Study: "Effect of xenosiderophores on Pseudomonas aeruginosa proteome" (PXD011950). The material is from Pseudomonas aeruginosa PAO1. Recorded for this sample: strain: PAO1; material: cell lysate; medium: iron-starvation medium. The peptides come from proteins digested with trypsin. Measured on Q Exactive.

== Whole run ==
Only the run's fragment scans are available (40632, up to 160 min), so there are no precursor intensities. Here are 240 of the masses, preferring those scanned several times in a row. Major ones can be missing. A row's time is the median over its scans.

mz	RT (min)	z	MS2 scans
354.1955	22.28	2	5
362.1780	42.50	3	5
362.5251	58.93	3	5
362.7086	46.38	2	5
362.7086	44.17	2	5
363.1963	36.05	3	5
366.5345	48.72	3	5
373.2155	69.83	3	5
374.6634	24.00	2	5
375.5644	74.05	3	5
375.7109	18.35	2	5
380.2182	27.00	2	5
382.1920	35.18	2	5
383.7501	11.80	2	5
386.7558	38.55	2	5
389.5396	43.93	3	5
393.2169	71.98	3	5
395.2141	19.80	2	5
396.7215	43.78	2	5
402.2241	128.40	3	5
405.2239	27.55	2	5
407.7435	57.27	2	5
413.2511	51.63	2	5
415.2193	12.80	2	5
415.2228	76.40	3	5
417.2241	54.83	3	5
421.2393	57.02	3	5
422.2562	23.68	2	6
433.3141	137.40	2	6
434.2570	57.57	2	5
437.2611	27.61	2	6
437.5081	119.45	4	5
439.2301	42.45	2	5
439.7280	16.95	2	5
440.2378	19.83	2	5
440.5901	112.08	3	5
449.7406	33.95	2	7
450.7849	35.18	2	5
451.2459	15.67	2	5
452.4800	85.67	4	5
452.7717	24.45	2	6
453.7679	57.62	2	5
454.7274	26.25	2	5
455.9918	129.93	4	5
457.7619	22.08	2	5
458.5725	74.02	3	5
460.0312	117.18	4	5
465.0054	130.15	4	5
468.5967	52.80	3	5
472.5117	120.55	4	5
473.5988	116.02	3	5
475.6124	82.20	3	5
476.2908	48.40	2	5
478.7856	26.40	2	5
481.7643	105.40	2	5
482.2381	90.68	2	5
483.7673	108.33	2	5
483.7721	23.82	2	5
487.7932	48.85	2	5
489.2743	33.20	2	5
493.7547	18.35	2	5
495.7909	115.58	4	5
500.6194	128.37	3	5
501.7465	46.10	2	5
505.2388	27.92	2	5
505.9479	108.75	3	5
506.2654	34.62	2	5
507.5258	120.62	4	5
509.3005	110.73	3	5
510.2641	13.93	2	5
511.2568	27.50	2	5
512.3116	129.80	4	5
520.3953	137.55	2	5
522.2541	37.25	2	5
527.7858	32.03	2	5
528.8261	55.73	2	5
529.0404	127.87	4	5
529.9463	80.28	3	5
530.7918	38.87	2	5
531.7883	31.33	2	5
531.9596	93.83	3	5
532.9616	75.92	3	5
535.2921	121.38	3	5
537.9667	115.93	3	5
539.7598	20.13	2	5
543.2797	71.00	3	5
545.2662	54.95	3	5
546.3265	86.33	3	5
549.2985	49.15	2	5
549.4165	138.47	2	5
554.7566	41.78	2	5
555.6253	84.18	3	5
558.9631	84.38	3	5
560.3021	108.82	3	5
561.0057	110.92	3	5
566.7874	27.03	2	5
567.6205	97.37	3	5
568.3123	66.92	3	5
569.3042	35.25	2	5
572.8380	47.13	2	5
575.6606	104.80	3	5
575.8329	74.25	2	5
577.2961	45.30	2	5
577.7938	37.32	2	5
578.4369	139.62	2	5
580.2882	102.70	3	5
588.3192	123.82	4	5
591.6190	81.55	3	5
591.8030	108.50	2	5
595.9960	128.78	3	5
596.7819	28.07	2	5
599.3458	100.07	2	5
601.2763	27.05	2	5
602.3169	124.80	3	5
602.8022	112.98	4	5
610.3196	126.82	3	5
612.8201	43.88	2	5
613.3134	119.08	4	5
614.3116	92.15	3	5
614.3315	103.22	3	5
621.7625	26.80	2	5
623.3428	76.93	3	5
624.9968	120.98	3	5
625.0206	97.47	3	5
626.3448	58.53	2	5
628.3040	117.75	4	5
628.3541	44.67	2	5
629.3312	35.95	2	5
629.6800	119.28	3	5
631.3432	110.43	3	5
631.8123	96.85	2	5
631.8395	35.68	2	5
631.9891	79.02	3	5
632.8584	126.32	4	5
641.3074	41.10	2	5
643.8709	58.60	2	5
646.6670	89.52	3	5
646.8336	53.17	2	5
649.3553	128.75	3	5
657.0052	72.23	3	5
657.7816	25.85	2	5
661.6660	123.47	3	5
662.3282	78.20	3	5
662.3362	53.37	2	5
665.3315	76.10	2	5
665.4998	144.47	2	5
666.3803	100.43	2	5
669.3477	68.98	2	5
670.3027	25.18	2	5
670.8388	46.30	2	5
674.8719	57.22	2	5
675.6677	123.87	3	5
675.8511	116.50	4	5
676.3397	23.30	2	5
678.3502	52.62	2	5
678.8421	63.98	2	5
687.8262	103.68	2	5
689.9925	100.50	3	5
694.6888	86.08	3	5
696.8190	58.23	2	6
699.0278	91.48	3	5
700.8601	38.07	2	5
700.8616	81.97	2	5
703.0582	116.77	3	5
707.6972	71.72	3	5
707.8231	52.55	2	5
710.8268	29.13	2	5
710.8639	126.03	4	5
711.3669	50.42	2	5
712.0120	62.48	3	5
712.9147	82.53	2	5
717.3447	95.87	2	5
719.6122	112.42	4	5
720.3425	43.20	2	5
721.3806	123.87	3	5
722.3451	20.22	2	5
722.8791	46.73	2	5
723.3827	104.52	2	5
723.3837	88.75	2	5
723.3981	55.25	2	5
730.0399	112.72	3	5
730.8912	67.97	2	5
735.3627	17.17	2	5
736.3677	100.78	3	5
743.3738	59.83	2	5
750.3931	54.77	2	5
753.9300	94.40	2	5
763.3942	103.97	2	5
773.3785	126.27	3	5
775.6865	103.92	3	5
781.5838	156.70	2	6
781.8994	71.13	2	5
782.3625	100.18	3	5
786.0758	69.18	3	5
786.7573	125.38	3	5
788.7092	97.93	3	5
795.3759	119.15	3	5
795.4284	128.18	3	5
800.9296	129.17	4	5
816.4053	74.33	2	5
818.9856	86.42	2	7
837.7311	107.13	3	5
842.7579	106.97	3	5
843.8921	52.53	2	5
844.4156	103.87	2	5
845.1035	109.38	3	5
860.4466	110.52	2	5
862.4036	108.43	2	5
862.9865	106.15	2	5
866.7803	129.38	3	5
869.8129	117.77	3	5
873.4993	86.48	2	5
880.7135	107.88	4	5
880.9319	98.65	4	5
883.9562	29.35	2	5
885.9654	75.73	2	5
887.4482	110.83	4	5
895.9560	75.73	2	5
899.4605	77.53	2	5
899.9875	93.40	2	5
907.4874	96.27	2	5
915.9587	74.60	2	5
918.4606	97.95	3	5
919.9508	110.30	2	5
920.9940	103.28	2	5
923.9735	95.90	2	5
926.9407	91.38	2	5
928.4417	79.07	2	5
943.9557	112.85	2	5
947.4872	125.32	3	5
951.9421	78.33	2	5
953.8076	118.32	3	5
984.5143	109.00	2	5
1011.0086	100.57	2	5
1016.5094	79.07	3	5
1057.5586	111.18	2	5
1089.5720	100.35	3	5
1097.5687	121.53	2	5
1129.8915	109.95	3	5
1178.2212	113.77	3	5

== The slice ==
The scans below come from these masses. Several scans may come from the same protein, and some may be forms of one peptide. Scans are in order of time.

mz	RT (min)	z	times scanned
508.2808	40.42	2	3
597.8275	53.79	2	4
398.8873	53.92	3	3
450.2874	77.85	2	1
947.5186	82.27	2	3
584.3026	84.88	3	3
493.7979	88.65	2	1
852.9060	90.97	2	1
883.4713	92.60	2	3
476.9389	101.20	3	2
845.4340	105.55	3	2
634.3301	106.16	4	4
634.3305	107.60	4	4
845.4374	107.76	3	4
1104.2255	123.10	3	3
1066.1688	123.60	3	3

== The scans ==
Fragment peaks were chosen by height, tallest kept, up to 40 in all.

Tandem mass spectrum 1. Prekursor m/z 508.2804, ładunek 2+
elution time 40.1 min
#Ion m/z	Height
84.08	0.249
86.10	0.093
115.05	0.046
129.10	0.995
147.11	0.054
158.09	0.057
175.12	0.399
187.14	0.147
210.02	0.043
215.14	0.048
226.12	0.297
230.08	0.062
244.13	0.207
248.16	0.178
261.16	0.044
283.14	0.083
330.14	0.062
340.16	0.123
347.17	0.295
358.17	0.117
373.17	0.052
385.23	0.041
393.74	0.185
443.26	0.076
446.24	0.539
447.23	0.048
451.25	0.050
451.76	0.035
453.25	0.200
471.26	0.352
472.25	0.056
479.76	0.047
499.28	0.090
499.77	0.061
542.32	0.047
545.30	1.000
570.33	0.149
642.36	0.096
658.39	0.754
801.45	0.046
Shortlist:
* GGDKLVVGDR (99%)
Fragment annotation: immonium K-NH3 = 84.08; immonium L/I = 86.10; b2 = 115.05; y1-NH3 = 158.09; y1 = 175.12; b3 = 230.08; int. DK = 244.13; y3-NH3 = 330.14; b4-H2O = 340.16; y3 = 347.17; b4 = 358.17; y7-NH3++ = 385.23; y7++ = 393.74; a5 = 443.26; y4 = 446.24; b5-H2O = 453.25; b5 = 471.26; p-H2O++ = 499.28; p-NH3++ = 499.77; y5 = 545.30; b6 = 570.33; y6 = 658.39

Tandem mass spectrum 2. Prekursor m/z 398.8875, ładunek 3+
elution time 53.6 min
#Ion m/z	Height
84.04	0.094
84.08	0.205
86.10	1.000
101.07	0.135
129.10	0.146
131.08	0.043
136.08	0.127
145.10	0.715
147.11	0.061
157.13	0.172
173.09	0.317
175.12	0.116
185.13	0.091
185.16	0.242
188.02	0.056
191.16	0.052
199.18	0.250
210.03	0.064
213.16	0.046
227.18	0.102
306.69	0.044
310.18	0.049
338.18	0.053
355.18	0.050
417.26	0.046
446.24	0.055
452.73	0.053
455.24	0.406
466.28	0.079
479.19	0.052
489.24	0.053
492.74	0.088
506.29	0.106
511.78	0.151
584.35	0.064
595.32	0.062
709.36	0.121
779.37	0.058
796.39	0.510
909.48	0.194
Shortlist:
* TAILSNEKYR (99%)
Fragment annotation: immonium E-H2O = 84.04; immonium K-NH3 = 84.08; immonium L/I = 86.10; immonium Y = 136.08; a2 = 145.10; int. AI-CO = 157.13; b2 = 173.09; y1 = 175.12; int. AI = 185.13; int. IL-CO = 199.18; int. IL = 227.18; y2 = 338.18; y5++ = 355.18; y7-H2O++ = 446.24; y7++ = 455.24; y3 = 466.28; y8++ = 511.78; y4 = 595.32; y5 = 709.36; y6-NH3 = 779.37; y6 = 796.39; y7 = 909.48

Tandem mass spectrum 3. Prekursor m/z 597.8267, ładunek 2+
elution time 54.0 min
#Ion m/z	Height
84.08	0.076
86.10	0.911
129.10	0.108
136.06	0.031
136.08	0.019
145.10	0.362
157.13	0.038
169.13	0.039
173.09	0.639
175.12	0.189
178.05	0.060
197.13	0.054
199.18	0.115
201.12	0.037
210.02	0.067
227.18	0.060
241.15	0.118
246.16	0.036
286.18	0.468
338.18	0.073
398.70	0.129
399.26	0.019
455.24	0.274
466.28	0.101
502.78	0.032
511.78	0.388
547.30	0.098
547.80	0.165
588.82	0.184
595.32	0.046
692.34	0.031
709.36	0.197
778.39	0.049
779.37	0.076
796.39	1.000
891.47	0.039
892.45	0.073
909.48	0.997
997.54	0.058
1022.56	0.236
Same neutral mass as scan 2, at another charge and at about the same time. Shared peaks include that scan's y2, y3, y4, y5, y6, y7, y7++ and y8++.
Shortlist:
* TAILSNEKYR (99%)
Fragment annotation: immonium K-NH3 = 84.08; immonium L/I = 86.10; immonium Y = 136.08; a2 = 145.10; b2 = 173.09; y1 = 175.12; int. IL-CO = 199.18; int. LS = 201.12; int. IL = 227.18; b3 = 286.18; y2 = 338.18; y6++ = 398.70; b4 = 399.26; y7++ = 455.24; y3 = 466.28; y8-H2O++ = 502.78; y8++ = 511.78; y9++ = 547.30; p-H2O++ = 588.82; y4 = 595.32; y5-NH3 = 692.34; y5 = 709.36; y6-H2O = 778.39; y6-NH3 = 779.37; y6 = 796.39; y7-H2O = 891.47; y7-NH3 = 892.45; y7 = 909.48; y8 = 1022.56

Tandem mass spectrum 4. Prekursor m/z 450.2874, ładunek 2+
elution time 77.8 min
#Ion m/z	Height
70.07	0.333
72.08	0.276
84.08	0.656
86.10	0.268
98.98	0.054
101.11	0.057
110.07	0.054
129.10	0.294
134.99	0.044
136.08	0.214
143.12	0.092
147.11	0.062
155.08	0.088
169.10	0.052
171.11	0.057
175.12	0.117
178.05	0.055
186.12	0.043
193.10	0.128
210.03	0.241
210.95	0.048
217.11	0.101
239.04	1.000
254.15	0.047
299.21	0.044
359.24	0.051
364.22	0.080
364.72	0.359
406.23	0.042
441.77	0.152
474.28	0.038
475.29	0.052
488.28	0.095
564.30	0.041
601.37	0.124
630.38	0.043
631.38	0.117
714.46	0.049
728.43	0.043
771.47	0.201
Shortlist:
* KGILELAR (99%)
Fragment annotation: immonium K-NH3 = 84.08; immonium L/I = 86.10; a1 = 101.11; b2-NH3 = 169.10; y1 = 175.12; b2 = 186.12; b3 = 299.21; y3 = 359.24; p-NH3++ = 441.77; y4 = 488.28; y5 = 601.37; y6 = 714.46; y7 = 771.47

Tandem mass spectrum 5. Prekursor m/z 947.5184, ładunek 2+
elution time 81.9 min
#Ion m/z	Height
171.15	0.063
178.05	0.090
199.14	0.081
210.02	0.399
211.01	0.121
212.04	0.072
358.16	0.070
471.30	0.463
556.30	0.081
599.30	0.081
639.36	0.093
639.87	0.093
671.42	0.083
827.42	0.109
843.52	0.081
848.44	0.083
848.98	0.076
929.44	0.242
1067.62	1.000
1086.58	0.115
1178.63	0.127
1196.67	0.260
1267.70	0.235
Shortlist:
* VVLEDAAEPGEITVPARK (90%)
Fragment annotation: a2 = 171.15; b2 = 199.14; int. LED = 358.16; y4 = 471.30; b5 = 556.30; y6 = 671.42; b8 = 827.42; y16++ = 848.44; y10 = 1067.62; y11 = 1196.67; y12 = 1267.70

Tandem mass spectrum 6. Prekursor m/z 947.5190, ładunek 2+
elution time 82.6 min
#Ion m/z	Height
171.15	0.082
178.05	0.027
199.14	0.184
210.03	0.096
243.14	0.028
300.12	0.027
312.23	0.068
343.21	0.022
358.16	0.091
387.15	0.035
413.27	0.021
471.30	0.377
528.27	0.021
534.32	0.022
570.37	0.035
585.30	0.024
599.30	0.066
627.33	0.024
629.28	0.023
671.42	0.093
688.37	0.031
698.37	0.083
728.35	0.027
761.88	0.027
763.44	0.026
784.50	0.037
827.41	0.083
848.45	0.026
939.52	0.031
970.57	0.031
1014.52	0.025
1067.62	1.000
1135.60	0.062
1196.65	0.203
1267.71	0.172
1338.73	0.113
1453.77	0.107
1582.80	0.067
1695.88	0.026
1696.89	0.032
Same precursor as scan 5. Shared peaks include that scan's b2, b8, y4, y6, y10, y11, y12 and y16++.
Shortlist:
* VVLEDAAEPGEITVPARK (99%)
Fragment annotation: a2 = 171.15; b2 = 199.14; int. LE = 243.14; b3 = 312.23; int. LED = 358.16; int. EDAA = 387.15; y4 = 471.30; y10++ = 534.32; y5 = 570.37; b6 = 627.33; y6 = 671.42; b7 = 698.37; y7 = 784.50; b8 = 827.41; y16++ = 848.45; y9 = 970.57; y10 = 1067.62; y11 = 1196.65; y12 = 1267.71; y13 = 1338.73; y14 = 1453.77; y15 = 1582.80; y16 = 1695.88; y16 13C = 1696.89

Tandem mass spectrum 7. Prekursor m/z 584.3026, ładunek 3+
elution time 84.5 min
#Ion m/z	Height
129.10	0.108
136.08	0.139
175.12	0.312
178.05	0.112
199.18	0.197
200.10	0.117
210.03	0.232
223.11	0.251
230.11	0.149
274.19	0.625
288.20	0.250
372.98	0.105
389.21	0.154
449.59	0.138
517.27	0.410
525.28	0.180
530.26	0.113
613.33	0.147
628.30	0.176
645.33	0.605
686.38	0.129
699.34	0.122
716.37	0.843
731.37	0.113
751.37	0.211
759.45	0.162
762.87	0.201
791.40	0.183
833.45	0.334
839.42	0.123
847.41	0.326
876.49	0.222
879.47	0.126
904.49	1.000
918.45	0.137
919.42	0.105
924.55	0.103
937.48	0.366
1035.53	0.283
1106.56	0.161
Shortlist:
* LIDRTSFAMAQQDVR (99%)
Fragment annotation: y1 = 175.12; a2 = 199.18; int. AQ = 200.10; y2 = 274.19; y3 = 389.21; y4 = 517.27; y5-NH3 = 628.30; y5 = 645.33; b6 = 686.38; y6-NH3 = 699.34; y6 = 716.37; y13++ = 762.87; b7 = 833.45; y7 = 847.41; a8 = 876.49; b8 = 904.49; y8 = 918.45; b9 = 1035.53; b10 = 1106.56

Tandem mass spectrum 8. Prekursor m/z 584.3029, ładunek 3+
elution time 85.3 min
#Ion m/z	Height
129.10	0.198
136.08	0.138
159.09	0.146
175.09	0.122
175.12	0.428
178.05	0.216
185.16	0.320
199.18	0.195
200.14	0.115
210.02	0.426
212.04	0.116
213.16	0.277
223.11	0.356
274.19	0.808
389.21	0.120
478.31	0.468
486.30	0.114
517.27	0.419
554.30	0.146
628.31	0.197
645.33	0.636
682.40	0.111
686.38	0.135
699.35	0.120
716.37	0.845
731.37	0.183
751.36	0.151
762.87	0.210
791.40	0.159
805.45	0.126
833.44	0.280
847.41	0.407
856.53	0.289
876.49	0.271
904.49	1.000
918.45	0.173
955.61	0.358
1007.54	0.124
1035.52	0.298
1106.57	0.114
Same precursor as scan 7. Recurring here: scan 7's y2, y3, y4, y5, y6, y7, y8 and y13++.
Shortlist:
* LIDRTSFAMAQQDVR (99%)
Fragment annotation: y1 = 175.12; a2 = 199.18; y2 = 274.19; y3 = 389.21; y4 = 517.27; y5-NH3 = 628.31; y5 = 645.33; b6 = 686.38; y6-NH3 = 699.35; y6 = 716.37; y13++ = 762.87; a7 = 805.45; b7 = 833.44; y7 = 847.41; a8 = 876.49; b8 = 904.49; y8 = 918.45; a9 = 1007.54; b9 = 1035.52; b10 = 1106.57

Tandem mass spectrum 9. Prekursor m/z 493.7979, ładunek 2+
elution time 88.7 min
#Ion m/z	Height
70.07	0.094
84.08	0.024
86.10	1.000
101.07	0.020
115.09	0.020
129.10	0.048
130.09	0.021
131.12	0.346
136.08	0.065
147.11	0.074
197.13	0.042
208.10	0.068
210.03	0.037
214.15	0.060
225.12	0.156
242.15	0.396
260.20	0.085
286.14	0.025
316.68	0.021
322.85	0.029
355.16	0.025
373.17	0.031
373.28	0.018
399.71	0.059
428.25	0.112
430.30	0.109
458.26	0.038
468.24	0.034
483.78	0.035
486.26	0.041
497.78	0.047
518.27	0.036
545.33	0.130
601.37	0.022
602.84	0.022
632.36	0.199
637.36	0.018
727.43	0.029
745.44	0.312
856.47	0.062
Shortlist:
* LQLSN(+0.98)GLLK (99%)
Fragment annotation: immonium K-NH3 = 84.08; immonium L/I = 86.10; immonium Q = 101.07; y1-H2O = 129.10; y1-NH3 = 130.09; y1 = 147.11; a2 = 214.15; b2-NH3 = 225.12; b2 = 242.15; y2 = 260.20; int. N(+0.98)GL = 286.14; y6++ = 316.68; int. LSN(+0.98)G = 373.17; y3 = 373.28; y8-H2O++ = 428.25; y4 = 430.30; y5 = 545.33; y6 = 632.36; y7-H2O = 727.43; y7 = 745.44; y8-NH3 = 856.47

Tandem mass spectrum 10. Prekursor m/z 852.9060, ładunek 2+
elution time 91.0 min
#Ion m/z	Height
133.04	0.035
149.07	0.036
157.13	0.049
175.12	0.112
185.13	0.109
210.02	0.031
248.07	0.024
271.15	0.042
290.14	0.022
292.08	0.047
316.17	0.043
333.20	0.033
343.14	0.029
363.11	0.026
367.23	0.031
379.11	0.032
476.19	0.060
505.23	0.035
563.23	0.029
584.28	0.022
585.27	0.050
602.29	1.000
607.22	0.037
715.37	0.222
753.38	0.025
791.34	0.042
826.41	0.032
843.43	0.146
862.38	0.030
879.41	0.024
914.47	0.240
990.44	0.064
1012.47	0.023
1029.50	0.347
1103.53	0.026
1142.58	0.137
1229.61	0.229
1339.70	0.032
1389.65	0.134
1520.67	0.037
Shortlist:
* LAMC(+57.02)SLDAQIPSQDR (99%)
Fragment annotation: immonium C(cam) = 133.04; a2 = 157.13; y1 = 175.12; b2 = 185.13; int. C(+57.02)S = 248.07; y2 = 290.14; int. MC(+57.02) = 292.08; b3 = 316.17; int. AMC(+57.02) = 363.11; int. MC(+57.02)S = 379.11; y4 = 505.23; b5 = 563.23; y5-H2O = 584.28; y5-NH3 = 585.27; y5 = 602.29; y6 = 715.37; b7 = 791.34; y7-NH3 = 826.41; y7 = 843.43; b8 = 862.38; y8 = 914.47; b9 = 990.44; y9-NH3 = 1012.47; y9 = 1029.50; b10 = 1103.53; y10 = 1142.58; y11 = 1229.61; y12 = 1389.65; y13 = 1520.67

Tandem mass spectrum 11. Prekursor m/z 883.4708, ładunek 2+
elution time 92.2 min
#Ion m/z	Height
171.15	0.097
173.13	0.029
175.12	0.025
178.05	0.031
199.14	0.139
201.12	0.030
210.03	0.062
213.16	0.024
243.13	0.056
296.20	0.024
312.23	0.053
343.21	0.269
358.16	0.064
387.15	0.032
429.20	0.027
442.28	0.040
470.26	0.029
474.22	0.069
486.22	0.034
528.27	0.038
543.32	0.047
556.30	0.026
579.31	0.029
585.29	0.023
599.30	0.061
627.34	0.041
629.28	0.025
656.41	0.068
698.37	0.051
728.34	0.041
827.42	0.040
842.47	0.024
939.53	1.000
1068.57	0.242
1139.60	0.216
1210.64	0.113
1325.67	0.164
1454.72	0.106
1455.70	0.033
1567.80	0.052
Against scan 5, the neutral mass is about 128.10 Da lighter. The peaks in common include that scan's b2, b5 and b8. Shifted by that mass: scan 5's y4 to 343.21 (y3 here), y6 to 543.32 (y5 here), y10 to 939.53 (y9 here), y11 to 1068.57 (y10 here), y12 to 1139.60 (y11 here).
Shortlist:
* VVLEDAAEPGEITVPAR (99%)
Fragment annotation: a2 = 171.15; int. TV-CO = 173.13; y1 = 175.12; b2 = 199.14; int. TV = 201.12; int. VL = 213.16; int. LE = 243.13; b3 = 312.23; y3 = 343.21; int. LED = 358.16; int. EDAA = 387.15; int. LEDA = 429.20; y4 = 442.28; y9++ = 470.26; y5 = 543.32; b5 = 556.30; b6 = 627.34; y6 = 656.41; b7 = 698.37; b8 = 827.42; y8 = 842.47; y9 = 939.53; y10 = 1068.57; y11 = 1139.60; y12 = 1210.64; y13 = 1325.67; y14 = 1454.72; y15 = 1567.80

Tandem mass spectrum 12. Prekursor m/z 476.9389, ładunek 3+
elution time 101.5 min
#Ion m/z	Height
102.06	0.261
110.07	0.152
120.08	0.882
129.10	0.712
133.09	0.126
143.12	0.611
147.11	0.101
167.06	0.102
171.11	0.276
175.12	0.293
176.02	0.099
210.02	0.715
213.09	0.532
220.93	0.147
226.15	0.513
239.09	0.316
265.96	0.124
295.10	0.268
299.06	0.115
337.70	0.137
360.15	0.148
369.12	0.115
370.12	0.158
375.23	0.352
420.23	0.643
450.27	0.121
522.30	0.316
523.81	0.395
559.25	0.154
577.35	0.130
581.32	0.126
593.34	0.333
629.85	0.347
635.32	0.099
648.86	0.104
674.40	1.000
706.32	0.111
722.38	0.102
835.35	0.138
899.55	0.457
Shortlist:
* AVPDFPKPGVVFR (99%)
Fragment annotation: immonium F = 120.08; a2 = 143.12; b2 = 171.11; y1 = 175.12; int. PD = 213.09; int. PK = 226.15; y6++ = 337.70; int. PDF = 360.15; y11+++ = 420.23; y8++ = 450.27; y9++ = 523.81; y5 = 577.35; y10++ = 581.32; y11++ = 629.85; y6 = 674.40; y8 = 899.55

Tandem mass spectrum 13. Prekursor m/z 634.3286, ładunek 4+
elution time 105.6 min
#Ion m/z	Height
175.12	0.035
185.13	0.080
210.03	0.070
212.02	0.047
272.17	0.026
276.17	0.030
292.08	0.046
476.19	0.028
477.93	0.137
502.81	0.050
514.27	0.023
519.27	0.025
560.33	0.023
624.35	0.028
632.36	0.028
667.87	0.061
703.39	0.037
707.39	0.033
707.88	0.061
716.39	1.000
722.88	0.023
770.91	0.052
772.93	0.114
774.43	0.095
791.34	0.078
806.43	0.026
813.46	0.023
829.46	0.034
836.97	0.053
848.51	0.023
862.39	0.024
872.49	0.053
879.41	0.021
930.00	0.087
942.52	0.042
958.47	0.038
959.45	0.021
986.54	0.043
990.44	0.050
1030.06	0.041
Relative to scan 10, this peptide measures about 829.49 Da heavier. Recurring here: that scan's b2, b7, b8, b9 and y1.
Shortlist:
* LAMC(+57.02)SLDAQIPSQDRHQVIVPR (99%)
Fragment annotation: y1 = 175.12; b2 = 185.13; y2 = 272.17; int. MC(+57.02) = 292.08; y12+++ = 477.93; y8++ = 502.81; y9++ = 560.33; y10++ = 624.35; y11++ = 667.87; y12-H2O++ = 707.39; y12-NH3++ = 707.88; y12++ = 716.39; y13++ = 772.93; b7 = 791.34; y14++ = 836.97; y7 = 848.51; b8 = 862.39; y15++ = 872.49; y16++ = 930.00; y17++ = 986.54; b9 = 990.44; y18++ = 1030.06

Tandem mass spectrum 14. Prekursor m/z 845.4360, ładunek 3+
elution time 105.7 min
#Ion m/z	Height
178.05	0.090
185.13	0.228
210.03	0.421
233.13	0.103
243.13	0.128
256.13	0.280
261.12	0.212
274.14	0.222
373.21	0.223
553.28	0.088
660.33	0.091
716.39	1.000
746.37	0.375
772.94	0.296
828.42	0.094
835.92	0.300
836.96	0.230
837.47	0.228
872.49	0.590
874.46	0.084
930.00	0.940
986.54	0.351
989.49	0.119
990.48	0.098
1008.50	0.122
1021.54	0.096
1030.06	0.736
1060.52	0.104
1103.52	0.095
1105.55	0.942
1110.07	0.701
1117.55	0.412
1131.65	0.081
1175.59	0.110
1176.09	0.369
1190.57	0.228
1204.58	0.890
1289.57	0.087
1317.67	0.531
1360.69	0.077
The same neutral mass as scan 13, at another charge and at about the same time. Recurring here: that scan's b2, y12++, y13++, y14++, y15++, y16++, y17++ and y18++.
Shortlist:
* LAMC(+57.02)SLDAQIPSQDRHQVIVPR (90%)
Fragment annotation: b2 = 185.13; y12++ = 716.39; y13++ = 772.94; y14++ = 836.96; y15++ = 872.49; y16++ = 930.00; y17++ = 986.54; y18-NH3++ = 1021.54; y18++ = 1030.06; b10 = 1103.52; y19++ = 1110.07; y20++ = 1175.59

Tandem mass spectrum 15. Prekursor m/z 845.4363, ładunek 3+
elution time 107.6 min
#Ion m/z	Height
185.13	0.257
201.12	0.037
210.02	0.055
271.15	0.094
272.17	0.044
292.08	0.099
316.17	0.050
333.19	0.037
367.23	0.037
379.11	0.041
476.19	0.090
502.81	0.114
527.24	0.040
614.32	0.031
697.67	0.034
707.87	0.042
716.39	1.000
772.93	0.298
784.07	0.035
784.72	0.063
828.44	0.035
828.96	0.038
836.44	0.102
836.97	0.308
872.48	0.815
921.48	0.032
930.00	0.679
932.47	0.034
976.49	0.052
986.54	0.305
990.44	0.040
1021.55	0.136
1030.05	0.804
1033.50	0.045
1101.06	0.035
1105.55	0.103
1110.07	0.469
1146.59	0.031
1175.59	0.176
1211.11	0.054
Same precursor as scan 14, but 2 min later. Shared peaks include that scan's y13++, y14++, y15++, y16++, y17++, y18++, y19++ and y20++.
Shortlist:
* LAMC(+57.02)SLDAQIPSQDRHQVIVPR (99%)
Fragment annotation: b2 = 185.13; int. SL = 201.12; y2 = 272.17; int. MC(+57.02) = 292.08; b3 = 316.17; int. MC(+57.02)S = 379.11; y8++ = 502.81; y12-NH3++ = 707.87; y12++ = 716.39; y13++ = 772.93; y14++ = 836.97; y15++ = 872.48; y16-NH3++ = 921.48; y16++ = 930.00; y17++ = 986.54; b9 = 990.44; y18++ = 1030.05; y19-H2O++ = 1101.06; y19++ = 1110.07; y20++ = 1175.59; y21++ = 1211.11

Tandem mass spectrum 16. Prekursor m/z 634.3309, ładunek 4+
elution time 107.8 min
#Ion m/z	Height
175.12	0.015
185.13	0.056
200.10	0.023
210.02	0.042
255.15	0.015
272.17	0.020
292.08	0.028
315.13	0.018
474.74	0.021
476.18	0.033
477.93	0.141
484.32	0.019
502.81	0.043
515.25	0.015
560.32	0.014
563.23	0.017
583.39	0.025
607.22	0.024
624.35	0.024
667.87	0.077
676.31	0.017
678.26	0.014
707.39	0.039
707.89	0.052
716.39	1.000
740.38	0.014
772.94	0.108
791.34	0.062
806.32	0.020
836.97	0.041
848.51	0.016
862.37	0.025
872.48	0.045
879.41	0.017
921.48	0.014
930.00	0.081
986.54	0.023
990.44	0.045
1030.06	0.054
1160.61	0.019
Same neutral mass as scan 15, at another charge and at about the same time. Recurring here: that scan's y8++, y12++, y13++, y14++, y15++, y16++, y17++ and y18++.
Shortlist:
* LAMC(+57.02)SLDAQIPSQDRHQVIVPR (99%)
Fragment annotation: y1 = 175.12; b2 = 185.13; int. AQ = 200.10; y2-NH3 = 255.15; y2 = 272.17; int. MC(+57.02) = 292.08; int. DAQ = 315.13; y12+++ = 477.93; y4 = 484.32; y8++ = 502.81; y9++ = 560.32; b5 = 563.23; y5 = 583.39; y10++ = 624.35; y11++ = 667.87; b6 = 676.31; y12-H2O++ = 707.39; y12-NH3++ = 707.89; y12++ = 716.39; y19+++ = 740.38; y13++ = 772.94; b7 = 791.34; y14++ = 836.97; y7 = 848.51; b8 = 862.37; y15++ = 872.48; y16-NH3++ = 921.48; y16++ = 930.00; y17++ = 986.54; b9 = 990.44; y18++ = 1030.06

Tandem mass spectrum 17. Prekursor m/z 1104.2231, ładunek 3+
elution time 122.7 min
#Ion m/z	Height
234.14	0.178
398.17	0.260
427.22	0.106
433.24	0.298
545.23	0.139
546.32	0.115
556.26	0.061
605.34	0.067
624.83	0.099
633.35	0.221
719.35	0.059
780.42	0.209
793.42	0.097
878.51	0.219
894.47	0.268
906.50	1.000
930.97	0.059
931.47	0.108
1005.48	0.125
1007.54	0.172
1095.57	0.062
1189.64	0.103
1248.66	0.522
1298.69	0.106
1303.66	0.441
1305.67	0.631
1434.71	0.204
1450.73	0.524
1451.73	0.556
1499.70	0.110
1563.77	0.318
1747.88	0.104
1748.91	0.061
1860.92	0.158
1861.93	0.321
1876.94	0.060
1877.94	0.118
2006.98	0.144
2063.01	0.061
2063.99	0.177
Shortlist:
* SRFTLSTLPANDFPTVEEGPGSLNFSIAQSK (99%)
Fragment annotation: y2 = 234.14; int. PAND = 398.17; int. PTVE = 427.22; y4 = 433.24; int. PANDF = 545.23; y5 = 546.32; int. PTVEE = 556.26; b5 = 605.34; y12++ = 624.83; y6 = 633.35; y7 = 780.42; b7 = 793.42; a8 = 878.51; y8 = 894.47; b8 = 906.50; y18++ = 930.97; y18++ 13C = 931.47; y9 = 1007.54; y12 = 1248.66; b12 = 1303.66; y13 = 1305.67; y14 = 1434.71; b13 = 1450.73; y28-H2O++ = 1451.73; y15 = 1563.77; b16 = 1747.88; y18 = 1860.92; y18 13C = 1861.93; b17 = 1876.94; b17 13C = 1877.94; b19 = 2063.01

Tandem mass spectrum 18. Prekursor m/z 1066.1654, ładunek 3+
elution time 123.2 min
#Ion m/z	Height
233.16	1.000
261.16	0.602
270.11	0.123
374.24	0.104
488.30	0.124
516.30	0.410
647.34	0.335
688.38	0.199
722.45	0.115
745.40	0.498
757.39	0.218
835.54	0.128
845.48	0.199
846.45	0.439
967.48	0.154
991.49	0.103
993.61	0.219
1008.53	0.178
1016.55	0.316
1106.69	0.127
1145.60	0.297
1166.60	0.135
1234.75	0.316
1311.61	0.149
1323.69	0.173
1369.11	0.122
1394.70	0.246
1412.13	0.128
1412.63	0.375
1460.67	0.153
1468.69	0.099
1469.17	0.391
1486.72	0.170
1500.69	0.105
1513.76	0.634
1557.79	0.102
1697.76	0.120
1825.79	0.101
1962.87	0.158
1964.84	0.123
Shortlist:
* FILSDSNSSALVHEADNDDSAYVVMPMRL (90%)
Fragment annotation: a2 = 233.16; b2 = 261.16; b3 = 374.24; y4 = 516.30; y5 = 647.34; y7 = 845.48; y8 = 1008.53; y10 = 1166.60; y26++ = 1412.13; y26++ 13C = 1412.63; y27++ = 1468.69; y16 = 1825.79; y17 = 1962.87
Looks chimeric with: IINAATDEVKEIESQYASGLVTQGEKYNK (3+), giving y8 = 967.48; y12 = 1323.69; b14 = 1513.76; y14 = 1557.79

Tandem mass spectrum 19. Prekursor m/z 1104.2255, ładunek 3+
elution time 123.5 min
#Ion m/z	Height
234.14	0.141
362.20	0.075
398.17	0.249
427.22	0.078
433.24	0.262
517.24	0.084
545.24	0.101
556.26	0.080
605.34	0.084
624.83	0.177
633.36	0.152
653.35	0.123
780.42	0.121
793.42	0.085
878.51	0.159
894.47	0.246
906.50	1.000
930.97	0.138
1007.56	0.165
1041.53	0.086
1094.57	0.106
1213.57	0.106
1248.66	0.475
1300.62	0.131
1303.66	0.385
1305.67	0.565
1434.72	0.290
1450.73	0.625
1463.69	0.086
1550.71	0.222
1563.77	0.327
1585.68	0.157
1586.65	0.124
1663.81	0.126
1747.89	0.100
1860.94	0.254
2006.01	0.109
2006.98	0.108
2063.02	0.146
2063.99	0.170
The same precursor as scan 17. Shared peaks include that scan's y9, y12, y12++, y13, y14, y15, y18 and y18++.
Shortlist:
* SRFTLSTLPANDFPTVEEGPGSLNFSIAQSK (99%)
Fragment annotation: y2 = 234.14; y3 = 362.20; int. PAND = 398.17; int. PTVE = 427.22; y4 = 433.24; int. PANDF = 545.24; int. PTVEE = 556.26; b5 = 605.34; y12++ = 624.83; y6 = 633.36; y13++ = 653.35; y7 = 780.42; b7 = 793.42; a8 = 878.51; y8 = 894.47; b8 = 906.50; y18++ = 930.97; y9 = 1007.56; y10 = 1094.57; y12 = 1248.66; b12 = 1303.66; y13 = 1305.67; y14 = 1434.72; b13 = 1450.73; y15 = 1563.77; b16 = 1747.89; y18 = 1860.94; b18 = 2006.01; b19 = 2063.02

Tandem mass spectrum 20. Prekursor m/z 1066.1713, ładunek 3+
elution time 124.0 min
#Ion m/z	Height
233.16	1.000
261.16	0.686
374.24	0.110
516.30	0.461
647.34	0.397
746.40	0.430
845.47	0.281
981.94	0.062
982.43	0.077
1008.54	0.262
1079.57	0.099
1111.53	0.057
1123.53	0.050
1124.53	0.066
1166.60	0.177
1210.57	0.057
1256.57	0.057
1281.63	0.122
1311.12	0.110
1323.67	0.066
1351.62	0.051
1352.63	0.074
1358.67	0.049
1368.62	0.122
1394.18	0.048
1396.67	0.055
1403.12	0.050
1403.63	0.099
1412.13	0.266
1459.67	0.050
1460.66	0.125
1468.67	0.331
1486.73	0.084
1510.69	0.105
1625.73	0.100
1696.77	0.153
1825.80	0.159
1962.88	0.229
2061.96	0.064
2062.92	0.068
The same precursor as scan 18. The peaks in common include that scan's y5, y7, y8, y10, y16, y17, y26++ and y27++.
Shortlist:
* FILSDSNSSALVHEADNDDSAYVVMPMRL (99%)
Fragment annotation: a2 = 233.16; b2 = 261.16; b3 = 374.24; y4 = 516.30; y5 = 647.34; y6 = 746.40; y7 = 845.47; y17++ = 981.94; y8 = 1008.54; y9 = 1079.57; y20++ = 1123.53; y10 = 1166.60; y22++ = 1210.57; y11 = 1281.63; y24++ = 1311.12; y25++ = 1368.62; y12 = 1396.67; y26-H2O++ = 1403.12; y26-NH3++ = 1403.63; y26++ = 1412.13; y27-H2O++ = 1459.67; y27++ = 1468.67; y13 = 1510.69; y14 = 1625.73; y15 = 1696.77; y16 = 1825.80; y17 = 1962.88; y18 = 2061.96

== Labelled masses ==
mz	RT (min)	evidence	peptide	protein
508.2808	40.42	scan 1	GGDKLVVGDR	dnaN
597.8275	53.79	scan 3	TAILSNEKYR	dnaN
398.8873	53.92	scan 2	TAILSNEKYR	dnaN
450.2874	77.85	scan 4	KGILELAR	dnaN
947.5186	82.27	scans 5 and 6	VVLEDAAEPGEITVPARK	dnaN
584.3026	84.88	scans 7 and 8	LIDRTSFAMAQQDVR	dnaN
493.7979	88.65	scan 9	LQLSN(+0.98)GLLK	dnaN
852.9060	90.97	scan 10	LAMC(+57.02)SLDAQIPSQDR	dnaN
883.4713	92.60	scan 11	VVLEDAAEPGEITVPAR	dnaN
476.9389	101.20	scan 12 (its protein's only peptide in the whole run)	AVPDFPKPGVVFR	apt (rests on one peptide)
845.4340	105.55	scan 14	LAMC(+57.02)SLDAQIPSQDRHQVIVPR	dnaN
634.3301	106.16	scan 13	LAMC(+57.02)SLDAQIPSQDRHQVIVPR	dnaN
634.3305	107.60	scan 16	LAMC(+57.02)SLDAQIPSQDRHQVIVPR	dnaN
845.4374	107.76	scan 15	LAMC(+57.02)SLDAQIPSQDRHQVIVPR	dnaN
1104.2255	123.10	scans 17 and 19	SRFTLSTLPANDFPTVEEGPGSLNFSIAQSK	dnaN
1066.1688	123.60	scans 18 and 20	FILSDSNSSALVHEADNDDSAYVVMPMRL	dnaN

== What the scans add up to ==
- Scans 1, 2, 3, 4, 5, 6, 7, 8, 9, 10, 11, 13, 14, 15, 16, 17, 18, 19 and 20: 11 peptides of Beta sliding clamp (dnaN, Q9I7C4). These scans cover residues 57-74, 104-134, 138-152, 177-206, 252-261, 271-280, 284-292 and 339-367 of its 367 residues.